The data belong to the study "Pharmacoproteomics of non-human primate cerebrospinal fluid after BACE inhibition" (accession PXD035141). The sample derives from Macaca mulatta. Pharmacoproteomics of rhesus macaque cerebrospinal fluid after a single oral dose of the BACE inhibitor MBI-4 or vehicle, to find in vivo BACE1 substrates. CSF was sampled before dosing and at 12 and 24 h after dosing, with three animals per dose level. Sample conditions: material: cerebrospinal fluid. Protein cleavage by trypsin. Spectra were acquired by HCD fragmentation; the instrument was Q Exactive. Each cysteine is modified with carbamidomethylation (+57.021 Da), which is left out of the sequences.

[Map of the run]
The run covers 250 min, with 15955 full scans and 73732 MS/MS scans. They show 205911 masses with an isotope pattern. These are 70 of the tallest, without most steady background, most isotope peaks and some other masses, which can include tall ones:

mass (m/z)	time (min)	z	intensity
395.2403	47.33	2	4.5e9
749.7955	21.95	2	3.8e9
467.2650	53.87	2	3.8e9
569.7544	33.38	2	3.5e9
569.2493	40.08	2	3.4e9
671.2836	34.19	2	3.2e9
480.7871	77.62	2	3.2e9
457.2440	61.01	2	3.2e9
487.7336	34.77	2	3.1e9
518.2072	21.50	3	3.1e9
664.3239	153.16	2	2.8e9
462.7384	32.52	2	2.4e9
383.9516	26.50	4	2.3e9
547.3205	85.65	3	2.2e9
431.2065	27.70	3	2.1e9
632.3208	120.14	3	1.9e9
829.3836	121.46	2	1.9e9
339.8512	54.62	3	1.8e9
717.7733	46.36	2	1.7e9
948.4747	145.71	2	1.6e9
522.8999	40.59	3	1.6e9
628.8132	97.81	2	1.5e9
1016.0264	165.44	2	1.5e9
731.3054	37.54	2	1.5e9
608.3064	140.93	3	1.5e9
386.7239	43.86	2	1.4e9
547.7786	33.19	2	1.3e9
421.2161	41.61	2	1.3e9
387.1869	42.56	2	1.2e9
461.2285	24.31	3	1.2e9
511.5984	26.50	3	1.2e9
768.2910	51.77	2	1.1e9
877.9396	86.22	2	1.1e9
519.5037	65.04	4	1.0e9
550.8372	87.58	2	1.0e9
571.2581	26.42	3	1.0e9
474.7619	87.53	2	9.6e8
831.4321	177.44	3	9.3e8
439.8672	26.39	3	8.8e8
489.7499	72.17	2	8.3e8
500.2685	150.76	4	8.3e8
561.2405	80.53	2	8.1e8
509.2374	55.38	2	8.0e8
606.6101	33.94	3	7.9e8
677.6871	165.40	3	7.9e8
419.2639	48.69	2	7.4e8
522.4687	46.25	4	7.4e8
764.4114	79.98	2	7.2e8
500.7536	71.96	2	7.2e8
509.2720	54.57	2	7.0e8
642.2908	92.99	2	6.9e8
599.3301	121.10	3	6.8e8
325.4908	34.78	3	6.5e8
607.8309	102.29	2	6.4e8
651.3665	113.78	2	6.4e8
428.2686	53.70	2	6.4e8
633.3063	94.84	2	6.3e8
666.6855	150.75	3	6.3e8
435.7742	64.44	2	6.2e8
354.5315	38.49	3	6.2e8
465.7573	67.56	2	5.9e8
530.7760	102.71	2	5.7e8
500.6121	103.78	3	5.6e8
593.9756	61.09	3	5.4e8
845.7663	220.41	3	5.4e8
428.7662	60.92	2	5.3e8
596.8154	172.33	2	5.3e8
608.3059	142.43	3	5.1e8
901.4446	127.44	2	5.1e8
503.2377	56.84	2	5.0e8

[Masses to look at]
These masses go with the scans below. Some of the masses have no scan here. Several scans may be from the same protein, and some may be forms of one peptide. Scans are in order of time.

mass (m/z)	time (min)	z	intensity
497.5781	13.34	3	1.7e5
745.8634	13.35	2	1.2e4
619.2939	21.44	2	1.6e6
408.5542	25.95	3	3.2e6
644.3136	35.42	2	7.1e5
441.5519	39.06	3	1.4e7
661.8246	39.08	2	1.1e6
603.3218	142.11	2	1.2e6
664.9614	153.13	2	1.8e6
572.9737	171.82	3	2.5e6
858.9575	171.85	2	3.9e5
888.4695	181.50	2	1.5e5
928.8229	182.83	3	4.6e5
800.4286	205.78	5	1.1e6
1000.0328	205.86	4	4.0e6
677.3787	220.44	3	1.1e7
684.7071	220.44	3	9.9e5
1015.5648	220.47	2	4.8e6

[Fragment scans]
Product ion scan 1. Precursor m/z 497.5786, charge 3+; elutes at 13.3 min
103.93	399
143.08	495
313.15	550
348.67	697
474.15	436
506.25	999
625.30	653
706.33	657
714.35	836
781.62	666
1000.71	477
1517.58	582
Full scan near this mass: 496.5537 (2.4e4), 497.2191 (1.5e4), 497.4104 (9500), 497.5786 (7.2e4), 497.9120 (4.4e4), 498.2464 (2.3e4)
Proposed peptides: {"RQQETAAAETETR": "fairly confident, 85%"}
Source protein: VGF nerve growth factor inducible (VGF, F6QHR1)
Fragment matches: 143.08 is int(AA), 313.15 is b5-H2O++, 348.67 is b6-H2O++, 506.25 is y4, 625.30 is b5-H2O, 706.33 is y6, 714.35 is b6

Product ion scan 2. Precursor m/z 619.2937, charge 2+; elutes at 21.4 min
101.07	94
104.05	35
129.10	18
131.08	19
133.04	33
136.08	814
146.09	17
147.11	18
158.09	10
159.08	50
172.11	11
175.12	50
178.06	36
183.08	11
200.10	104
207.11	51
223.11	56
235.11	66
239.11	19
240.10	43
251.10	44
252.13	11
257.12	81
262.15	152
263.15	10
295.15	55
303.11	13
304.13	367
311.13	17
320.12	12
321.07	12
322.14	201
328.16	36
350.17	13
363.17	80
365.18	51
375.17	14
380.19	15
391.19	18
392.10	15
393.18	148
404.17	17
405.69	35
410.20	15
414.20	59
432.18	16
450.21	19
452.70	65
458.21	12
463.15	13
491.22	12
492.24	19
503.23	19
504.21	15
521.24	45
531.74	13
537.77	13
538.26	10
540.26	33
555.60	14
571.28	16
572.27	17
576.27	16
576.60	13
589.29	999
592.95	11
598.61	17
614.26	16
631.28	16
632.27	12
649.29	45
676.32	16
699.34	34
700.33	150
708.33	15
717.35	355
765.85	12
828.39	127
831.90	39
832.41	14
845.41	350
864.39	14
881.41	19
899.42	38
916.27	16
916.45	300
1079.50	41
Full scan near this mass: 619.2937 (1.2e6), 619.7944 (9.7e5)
Proposed peptides: {"ASYAQQPTESR": "confident, 99%"}
Source protein: Basement membrane-specific heparan sulfate proteoglycan core protein (HSPG2, F7FSZ9)
Fragment matches: 101.07 is Q immonium, 131.08 is a2, 136.08 is Y immonium, 158.09 is y1-NH3, 159.08 is b2, 172.11 is int(AQ-CO), 175.12 is y1, 200.10 is int(AQ), 207.11 is int(YA-CO), 223.11 is int(SY-CO), 235.11 is int(YA), 251.10 is int(SY), 257.12 is int(QQ), 262.15 is y2, 295.15 is y5++, 304.13 is b3-H2O, 322.14 is b3, 328.16 is int(AQQ), 350.17 is y6-H2O++, 363.17 is int(YAQ), 365.18 is a4, 375.17 is b4-H2O, 391.19 is y3, 393.18 is b4, 414.20 is y7-H2O++, 450.21 is y8-NH3++, 491.22 is int(YAQQ), 492.24 is y4, 503.23 is b5-H2O, 504.21 is b5-NH3, 521.24 is b5, 531.74 is y9-NH3++, 540.26 is y9++, 571.28 is y5-H2O, 572.27 is y5-NH3, 589.29 is y5, 631.28 is b6-H2O, 649.29 is b6, 699.34 is y6-H2O, 700.33 is y6-NH3, 717.35 is y6, 828.39 is y7-NH3, 845.41 is y7, 899.42 is y8-NH3, 916.45 is y8, 1079.50 is y9

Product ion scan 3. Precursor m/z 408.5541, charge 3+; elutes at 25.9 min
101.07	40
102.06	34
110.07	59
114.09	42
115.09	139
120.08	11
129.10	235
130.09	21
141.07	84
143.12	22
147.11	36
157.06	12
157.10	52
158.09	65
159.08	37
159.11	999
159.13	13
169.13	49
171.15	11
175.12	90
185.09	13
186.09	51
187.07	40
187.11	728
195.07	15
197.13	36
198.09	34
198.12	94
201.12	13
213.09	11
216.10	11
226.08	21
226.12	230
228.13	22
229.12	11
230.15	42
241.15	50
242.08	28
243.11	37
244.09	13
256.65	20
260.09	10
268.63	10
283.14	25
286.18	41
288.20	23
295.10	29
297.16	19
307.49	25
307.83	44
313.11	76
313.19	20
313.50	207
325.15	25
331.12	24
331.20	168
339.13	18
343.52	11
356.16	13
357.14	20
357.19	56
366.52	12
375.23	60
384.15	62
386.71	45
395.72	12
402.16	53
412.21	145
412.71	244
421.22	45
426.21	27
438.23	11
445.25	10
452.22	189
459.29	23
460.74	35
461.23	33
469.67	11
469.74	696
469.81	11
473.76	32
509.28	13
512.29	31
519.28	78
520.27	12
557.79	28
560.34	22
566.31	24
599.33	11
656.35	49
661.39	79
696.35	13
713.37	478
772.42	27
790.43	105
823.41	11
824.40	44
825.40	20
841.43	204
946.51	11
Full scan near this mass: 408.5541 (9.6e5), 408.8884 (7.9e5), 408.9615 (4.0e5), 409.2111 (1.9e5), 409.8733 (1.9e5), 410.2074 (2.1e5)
Proposed peptides: {"SVVPQGGSHSLR": "confident, 99%"}
Source protein: Basement membrane-specific heparan sulfate proteoglycan core protein (HSPG2, F7FSZ9)
Fragment matches: 101.07 is Q immonium, 110.07 is H immonium, 158.09 is y1-NH3, 159.11 is a2, 169.13 is int(VP-CO), 175.12 is y1, 186.09 is int(QG), 187.11 is b2, 197.13 is int(VP), 198.12 is int(PQ-CO), 201.12 is int(SL), 226.12 is int(PQ), 243.11 is int(QGG), 256.65 is y4++, 283.14 is int(PQG), 286.18 is b3, 288.20 is y2, 313.50 is y9+++, 357.19 is y7++, 375.23 is y3, 412.21 is y8-H2O++, 412.71 is y8-NH3++, 421.22 is y8++, 460.74 is y9-H2O++, 461.23 is y9-NH3++, 469.74 is y9++, 512.29 is y4, 519.28 is y10++, 599.33 is y5, 656.35 is y6, 696.35 is y7-NH3, 713.37 is y7, 823.41 is y8-H2O, 824.40 is y8-NH3, 841.43 is y8

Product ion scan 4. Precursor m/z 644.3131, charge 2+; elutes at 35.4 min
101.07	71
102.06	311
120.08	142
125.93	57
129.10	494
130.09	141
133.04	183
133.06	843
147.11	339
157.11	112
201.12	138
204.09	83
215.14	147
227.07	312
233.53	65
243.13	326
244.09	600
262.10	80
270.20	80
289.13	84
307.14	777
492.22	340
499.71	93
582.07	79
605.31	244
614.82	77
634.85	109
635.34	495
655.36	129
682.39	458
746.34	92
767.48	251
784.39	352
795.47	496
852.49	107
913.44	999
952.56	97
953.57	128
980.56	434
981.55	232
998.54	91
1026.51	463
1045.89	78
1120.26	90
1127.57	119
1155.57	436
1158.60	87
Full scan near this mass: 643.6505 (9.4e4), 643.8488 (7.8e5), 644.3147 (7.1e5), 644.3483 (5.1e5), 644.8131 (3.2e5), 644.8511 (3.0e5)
Proposed peptides: {"RLQEQEELEN": "confident, 99%"}
Source protein: VGF nerve growth factor inducible (VGF, F6QHR1)
Fragment matches: 101.07 is Q immonium, 102.06 is E immonium, 133.06 is y1, 244.09 is y2-H2O, 262.10 is y2, 270.20 is b2, 655.36 is b5, 784.39 is b6, 913.44 is b7, 1026.51 is b8, 1127.57 is a9, 1155.57 is b9

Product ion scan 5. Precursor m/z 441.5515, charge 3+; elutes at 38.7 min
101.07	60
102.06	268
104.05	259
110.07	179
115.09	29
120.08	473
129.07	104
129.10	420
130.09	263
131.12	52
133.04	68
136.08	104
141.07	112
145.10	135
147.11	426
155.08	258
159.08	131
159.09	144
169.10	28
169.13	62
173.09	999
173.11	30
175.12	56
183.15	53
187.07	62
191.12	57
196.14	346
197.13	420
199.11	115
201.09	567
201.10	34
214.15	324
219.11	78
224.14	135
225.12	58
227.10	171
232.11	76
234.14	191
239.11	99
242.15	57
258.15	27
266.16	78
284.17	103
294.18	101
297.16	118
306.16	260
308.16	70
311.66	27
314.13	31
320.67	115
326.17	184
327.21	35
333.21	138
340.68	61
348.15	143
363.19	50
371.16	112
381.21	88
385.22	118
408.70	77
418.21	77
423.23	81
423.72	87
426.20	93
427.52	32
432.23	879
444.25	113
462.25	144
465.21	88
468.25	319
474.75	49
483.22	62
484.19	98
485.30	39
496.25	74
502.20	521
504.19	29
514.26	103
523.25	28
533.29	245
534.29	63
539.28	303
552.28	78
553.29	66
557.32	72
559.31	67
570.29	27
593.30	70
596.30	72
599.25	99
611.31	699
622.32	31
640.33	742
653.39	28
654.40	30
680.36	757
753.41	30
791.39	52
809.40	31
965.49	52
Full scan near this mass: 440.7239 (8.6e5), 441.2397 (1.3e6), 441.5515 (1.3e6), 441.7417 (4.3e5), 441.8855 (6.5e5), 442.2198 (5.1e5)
Proposed peptides: {"MPESGPLPETHK": "confident, 99%"}
Source protein: VGF nerve growth factor inducible (VGF, F6QHR1)
Fragment matches: 102.06 is E immonium, 104.05 is M immonium, 110.07 is H immonium, 129.10 is y1-H2O, 130.09 is y1-NH3, 147.11 is y1, 201.10 is a2, 266.16 is y2-H2O, 284.17 is y2, 297.16 is y5-H2O++, 306.16 is y5++, 314.13 is int(PES), 371.16 is int(PESG), 385.22 is y3, 465.21 is int(PETH), 484.19 is b5-H2O, 496.25 is y4-H2O, 502.20 is b5, 514.26 is y4, 593.30 is y5-H2O, 596.30 is y11++, 599.25 is b6, 611.31 is y5

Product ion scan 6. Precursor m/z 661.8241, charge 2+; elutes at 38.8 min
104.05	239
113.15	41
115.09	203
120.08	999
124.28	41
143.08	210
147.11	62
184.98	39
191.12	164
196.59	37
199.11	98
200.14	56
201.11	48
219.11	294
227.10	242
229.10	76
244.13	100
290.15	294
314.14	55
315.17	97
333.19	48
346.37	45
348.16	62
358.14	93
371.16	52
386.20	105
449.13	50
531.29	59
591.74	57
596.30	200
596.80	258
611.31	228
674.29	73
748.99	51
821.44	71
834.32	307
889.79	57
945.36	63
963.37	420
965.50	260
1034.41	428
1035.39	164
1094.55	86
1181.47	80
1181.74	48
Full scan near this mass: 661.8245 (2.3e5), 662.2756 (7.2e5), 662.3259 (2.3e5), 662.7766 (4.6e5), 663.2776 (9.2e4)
The same neutral mass as scan 5, in a different charge state and at about the same time. The peaks in common include that scan's y1, y5 and y11++.
Proposed peptides: {"MPESGPLPETHK": "confident, 99%"}
Source protein: VGF nerve growth factor inducible (VGF, F6QHR1)
Fragment matches: 104.05 is M immonium, 147.11 is y1, 201.11 is a2, 229.10 is b2, 314.14 is int(PES), 358.14 is b3, 371.16 is int(PESG), 596.30 is y11++, 596.80 is y11++ iso1, 611.31 is y5, 821.44 is y7, 965.50 is y9, 1094.55 is y10

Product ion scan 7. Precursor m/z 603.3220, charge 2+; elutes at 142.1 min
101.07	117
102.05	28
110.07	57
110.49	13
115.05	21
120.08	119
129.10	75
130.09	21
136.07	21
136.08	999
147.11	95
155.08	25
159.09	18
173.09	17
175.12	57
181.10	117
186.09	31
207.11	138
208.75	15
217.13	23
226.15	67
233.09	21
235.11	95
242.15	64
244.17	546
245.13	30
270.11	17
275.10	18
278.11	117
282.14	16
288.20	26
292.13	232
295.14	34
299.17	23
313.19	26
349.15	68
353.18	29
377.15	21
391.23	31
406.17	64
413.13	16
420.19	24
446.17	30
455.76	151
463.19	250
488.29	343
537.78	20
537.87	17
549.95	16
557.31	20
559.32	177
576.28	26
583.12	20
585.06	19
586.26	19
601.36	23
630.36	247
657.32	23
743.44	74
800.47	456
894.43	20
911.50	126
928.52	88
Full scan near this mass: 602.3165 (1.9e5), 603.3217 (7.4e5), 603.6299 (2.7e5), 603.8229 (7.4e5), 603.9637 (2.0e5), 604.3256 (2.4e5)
Proposed peptides: {"(+43.01)-AYQGLAAPFPK": "fairly confident, 90%"}
Source protein: VGF nerve growth factor inducible (VGF, F6QHR1)
Fragment matches: 101.07 is Q immonium, 115.05 is b1, 120.08 is F immonium, 129.10 is y1-H2O, 130.09 is y1-NH3, 136.08 is Y immonium, 147.11 is y1, 186.09 is int(QG), 217.13 is int(PF-CO), 226.15 is y2-H2O, 242.15 is int(GLA), 244.17 is y2, 245.13 is int(PF), 278.11 is b2, 292.13 is int(YQ), 299.17 is int(QGL), 313.19 is int(GLAA), 349.15 is int(YQG), 391.23 is y3, 406.17 is b3, 446.17 is b4-NH3, 463.19 is b4, 488.29 is y4, 537.78 is y10-NH3++, 559.32 is y5, 576.28 is b5, 630.36 is y6, 743.44 is y7, 800.47 is y8, 911.50 is y9-NH3, 928.52 is y9

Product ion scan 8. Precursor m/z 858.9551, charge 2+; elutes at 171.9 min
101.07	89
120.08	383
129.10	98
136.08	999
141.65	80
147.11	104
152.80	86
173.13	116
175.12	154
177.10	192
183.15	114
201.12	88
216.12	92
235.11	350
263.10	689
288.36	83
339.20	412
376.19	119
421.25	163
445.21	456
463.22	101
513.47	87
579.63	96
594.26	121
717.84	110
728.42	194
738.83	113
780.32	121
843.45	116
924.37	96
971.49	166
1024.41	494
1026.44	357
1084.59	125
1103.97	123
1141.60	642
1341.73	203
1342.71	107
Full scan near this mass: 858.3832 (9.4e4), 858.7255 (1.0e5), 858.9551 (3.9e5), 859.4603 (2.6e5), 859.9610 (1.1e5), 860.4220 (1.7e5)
Proposed peptides: {"DFISLGLQDGHLVFR": "confident, 99%"}
Source protein: Basement membrane-specific heparan sulfate proteoglycan core protein (HSPG2, F7FSZ9)
Fragment matches: 101.07 is Q immonium, 120.08 is F immonium, 173.13 is int(IS-CO), 175.12 is y1, 201.12 is int(IS), 235.11 is a2, 263.10 is b2, 376.19 is b3, 421.25 is y3, 445.21 is b4-H2O, 463.22 is b4, 728.42 is y6, 843.45 is y7, 971.49 is y8, 1084.59 is y9, 1141.60 is y10, 1341.73 is y12

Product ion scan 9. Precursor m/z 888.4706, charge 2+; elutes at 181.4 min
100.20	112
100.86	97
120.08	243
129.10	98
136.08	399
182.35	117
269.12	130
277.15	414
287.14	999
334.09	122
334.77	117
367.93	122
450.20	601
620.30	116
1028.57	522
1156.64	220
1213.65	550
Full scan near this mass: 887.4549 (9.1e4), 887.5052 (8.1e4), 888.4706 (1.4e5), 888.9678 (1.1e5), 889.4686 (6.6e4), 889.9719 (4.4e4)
Proposed peptides: {"(+43.01)-GSVYIGGAPDVTILTGGR": "tentative, 40%"}
Source protein: Basement membrane-specific heparan sulfate proteoglycan core protein (HSPG2, F7FSZ9), if the peptide is right
Fragment matches: 136.08 is Y immonium, 269.12 is b3-H2O, 277.15 is int(YI), 287.14 is b3, 450.20 is b4, 620.30 is b6, 1028.57 is y10, 1156.64 is y12, 1213.65 is y13

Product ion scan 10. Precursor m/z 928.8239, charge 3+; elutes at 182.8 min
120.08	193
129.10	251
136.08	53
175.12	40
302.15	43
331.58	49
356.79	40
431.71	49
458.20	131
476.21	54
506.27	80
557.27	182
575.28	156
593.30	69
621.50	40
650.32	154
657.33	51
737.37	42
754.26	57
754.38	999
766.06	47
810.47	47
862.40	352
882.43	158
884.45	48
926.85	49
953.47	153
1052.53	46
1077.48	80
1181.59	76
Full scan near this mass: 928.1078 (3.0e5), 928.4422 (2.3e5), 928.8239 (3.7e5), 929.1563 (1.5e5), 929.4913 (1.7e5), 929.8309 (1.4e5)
Proposed peptides: {"ATFSSVPLAASISAVSLEVAQPGPSSGPR via the M+1 peak": "fairly confident, 90%"}
Source protein: Basement membrane-specific heparan sulfate proteoglycan core protein (HSPG2, F7FSZ9)
Fragment matches: 120.08 is F immonium, 175.12 is y1, 302.15 is b3-H2O, 476.21 is b5-H2O, 575.28 is b6-H2O, 593.30 is b6, 657.33 is y7, 737.37 is y8-NH3, 754.38 is y8, 882.43 is y9, 953.47 is y10, 1052.53 is y11, 1181.59 is y12

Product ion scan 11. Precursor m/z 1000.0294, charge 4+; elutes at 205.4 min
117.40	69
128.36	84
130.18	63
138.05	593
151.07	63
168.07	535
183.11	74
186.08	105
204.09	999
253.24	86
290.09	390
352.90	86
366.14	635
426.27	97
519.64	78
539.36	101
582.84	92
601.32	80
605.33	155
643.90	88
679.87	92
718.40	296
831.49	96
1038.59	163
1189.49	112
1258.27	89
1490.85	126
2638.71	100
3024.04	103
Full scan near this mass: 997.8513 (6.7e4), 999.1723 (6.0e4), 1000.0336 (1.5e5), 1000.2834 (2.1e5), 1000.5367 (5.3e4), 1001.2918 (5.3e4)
Proposed peptides: {"ALAAVLLQALDRPASPPAPSGSQQGPAEEAAEALLTETVR via the M+1 peak": "tentative, 45%", "ALAAVLLQALDRPASPPAPSGSQQ(+0.98)GPAEEAAEALLTETVR": "doubtful, 5%", "ALAAVLLQALDRPASPPAPSGSQ(+0.98)QGPAEEAAEALLTETVR": "doubtful, 5%"}
A deamidated peptide is hard to tell from a heavier isotope of the unmodified one.
Source protein: VGF nerve growth factor inducible (VGF, F6QHR1), if the peptide is right
Fragment matches for the leading candidate: 426.27 is b5, 539.36 is b6, 605.33 is y5, 718.40 is y6, 831.49 is y7, 1490.85 is b15

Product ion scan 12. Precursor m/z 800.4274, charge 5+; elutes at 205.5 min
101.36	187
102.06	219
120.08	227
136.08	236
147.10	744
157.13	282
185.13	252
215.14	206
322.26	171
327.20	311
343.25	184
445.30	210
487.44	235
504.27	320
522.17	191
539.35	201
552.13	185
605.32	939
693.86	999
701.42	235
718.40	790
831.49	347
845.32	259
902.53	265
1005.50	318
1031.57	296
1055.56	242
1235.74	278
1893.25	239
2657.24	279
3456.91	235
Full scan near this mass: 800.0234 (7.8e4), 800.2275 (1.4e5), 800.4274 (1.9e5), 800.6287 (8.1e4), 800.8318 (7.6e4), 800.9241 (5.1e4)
Proposed peptides: {"ALAAVLLQALDRPASPPAPSGSQQGPAEEAAEALLTETVR via the M+2 peak": "fairly confident, 85%"}
Source protein: VGF nerve growth factor inducible (VGF, F6QHR1)
Fragment matches: 102.06 is E immonium, 157.13 is a2, 185.13 is b2, 215.14 is int(LT), 327.20 is b4, 504.27 is y4, 539.35 is b6, 605.32 is y5, 718.40 is y6, 831.49 is y7, 902.53 is y8, 1031.57 is y9, 1235.74 is b12

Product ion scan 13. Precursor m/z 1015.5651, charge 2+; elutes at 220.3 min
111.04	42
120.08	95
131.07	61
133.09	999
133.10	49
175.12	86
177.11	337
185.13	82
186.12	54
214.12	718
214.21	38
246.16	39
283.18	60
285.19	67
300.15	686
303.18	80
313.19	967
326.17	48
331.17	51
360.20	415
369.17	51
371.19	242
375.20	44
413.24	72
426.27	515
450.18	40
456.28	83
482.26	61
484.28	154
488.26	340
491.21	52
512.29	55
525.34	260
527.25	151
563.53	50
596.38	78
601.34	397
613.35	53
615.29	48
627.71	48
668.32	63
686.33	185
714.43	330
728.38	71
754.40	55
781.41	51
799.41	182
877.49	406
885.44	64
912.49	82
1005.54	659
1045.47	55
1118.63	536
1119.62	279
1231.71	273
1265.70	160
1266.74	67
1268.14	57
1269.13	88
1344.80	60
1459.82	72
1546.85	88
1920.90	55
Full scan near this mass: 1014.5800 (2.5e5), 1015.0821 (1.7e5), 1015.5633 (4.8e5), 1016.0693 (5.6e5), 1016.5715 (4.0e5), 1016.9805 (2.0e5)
Proposed peptides: {"LADLASDLLLQYLLQGGAR": "confident, 99%"}
Source protein: VGF nerve growth factor inducible (VGF, F6QHR1)
Fragment matches: 175.12 is y1, 185.13 is b2, 246.16 is y2, 300.15 is b3, 303.18 is y3, 360.20 is y4, 371.19 is int(ADLA), 413.24 is b4, 456.28 is a5, 484.28 is b5, 488.26 is y5, 601.34 is y6, 668.32 is b7-H2O, 686.33 is b7, 714.43 is y7, 781.41 is b8-H2O, 799.41 is b8, 877.49 is y8, 1005.54 is y9, 1118.63 is y10, 1231.71 is y11, 1344.80 is y12, 1459.82 is y13, 1546.85 is y14

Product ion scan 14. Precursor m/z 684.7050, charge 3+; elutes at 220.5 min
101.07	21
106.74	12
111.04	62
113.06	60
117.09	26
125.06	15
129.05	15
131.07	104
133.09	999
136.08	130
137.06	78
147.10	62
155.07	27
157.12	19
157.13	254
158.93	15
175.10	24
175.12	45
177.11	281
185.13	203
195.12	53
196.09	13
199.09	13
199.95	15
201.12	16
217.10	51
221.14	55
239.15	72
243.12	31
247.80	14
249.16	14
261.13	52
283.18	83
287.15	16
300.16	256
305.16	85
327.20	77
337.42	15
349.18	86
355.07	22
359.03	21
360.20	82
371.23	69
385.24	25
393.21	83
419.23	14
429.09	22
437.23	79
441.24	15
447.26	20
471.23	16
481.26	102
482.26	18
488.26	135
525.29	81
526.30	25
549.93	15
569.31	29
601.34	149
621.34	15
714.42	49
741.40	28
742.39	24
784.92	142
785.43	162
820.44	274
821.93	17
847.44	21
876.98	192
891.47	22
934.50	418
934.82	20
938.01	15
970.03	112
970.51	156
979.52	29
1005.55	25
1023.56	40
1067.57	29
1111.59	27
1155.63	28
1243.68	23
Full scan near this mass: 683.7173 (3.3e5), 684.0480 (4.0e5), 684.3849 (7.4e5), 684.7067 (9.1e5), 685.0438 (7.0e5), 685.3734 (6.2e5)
Compared with scan 13, the neutral mass is about 21.98 Da heavier. The peaks in common include scan 13's b2, b3, y1, y4, y5, y6, y7 and y9.
Proposed peptides: {"LADLASDLLLQYLLQGGAR plus a sodium ion in place of a proton (+21.982 Da), site not determined": "fairly confident, 90%"}
Source protein: VGF nerve growth factor inducible (VGF, F6QHR1)
Fragment matches: 101.07 is Q immonium, 136.08 is Y immonium, 157.13 is a2, 175.12 is y1, 185.13 is b2, 300.16 is b3, 360.20 is y4, 471.23 is y5-NH3, 488.26 is y5, 601.34 is y6, 714.42 is y7, 741.40 is y13++, 784.92 is y14++, 785.43 is y14++ iso1, 820.44 is y15++, 876.98 is y16++, 934.50 is b9, 970.03 is y18++, 1005.55 is y9

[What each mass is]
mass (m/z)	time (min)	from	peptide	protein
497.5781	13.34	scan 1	RQQETAAAETETR	VGF
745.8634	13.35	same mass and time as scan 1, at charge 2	RQQETAAAETETR	VGF
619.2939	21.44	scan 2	ASYAQQPTESR	HSPG2
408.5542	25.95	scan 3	SVVPQGGSHSLR	HSPG2
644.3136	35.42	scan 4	RLQEQEELEN	VGF
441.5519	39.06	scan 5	MPESGPLPETHK	VGF
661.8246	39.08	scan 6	MPESGPLPETHK	VGF
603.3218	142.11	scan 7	(+43.01)-AYQGLAAPFPK	VGF
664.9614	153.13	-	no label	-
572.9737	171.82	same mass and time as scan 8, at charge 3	DFISLGLQDGHLVFR	HSPG2
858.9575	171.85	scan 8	DFISLGLQDGHLVFR	HSPG2
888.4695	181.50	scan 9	(+43.01)-GSVYIGGAPDVTILTGGR (only a guess)	HSPG2, if the peptide is right
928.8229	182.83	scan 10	ATFSSVPLAASISAVSLEVAQPGPSSGPR via the M+1 peak	HSPG2
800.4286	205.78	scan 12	ALAAVLLQALDRPASPPAPSGSQQGPAEEAAEALLTETVR via the M+2 peak	VGF
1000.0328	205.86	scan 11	ALAAVLLQALDRPASPPAPSGSQQGPAEEAAEALLTETVR via the M+1 peak (only a guess)	VGF, if the peptide is right
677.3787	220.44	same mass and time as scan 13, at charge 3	LADLASDLLLQYLLQGGAR	VGF
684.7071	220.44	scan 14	LADLASDLLLQYLLQGGAR with a sodium ion in place of a proton (+21.982 Da); the site is not settled	VGF
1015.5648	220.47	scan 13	LADLASDLLLQYLLQGGAR	VGF

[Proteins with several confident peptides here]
- Scans 1, 4, 5, 6, 7, 12, 13 and 14: 6 peptides of VGF nerve growth factor inducible (VGF, F6QHR1). These scans cover residues 81-120, 176-188, 235-246, 268-278, 324-342 and 596-605 of its 615 residues. Scan 11 may belong here too.
- Scans 2, 3, 8 and 10: 4 peptides of Basement membrane-specific heparan sulfate proteoglycan core protein (HSPG2, F7FSZ9). These scans cover residues 1091-1101, 1495-1523, 1686-1697 and 4258-4272 of its 4391 residues. Scan 9 may belong here too.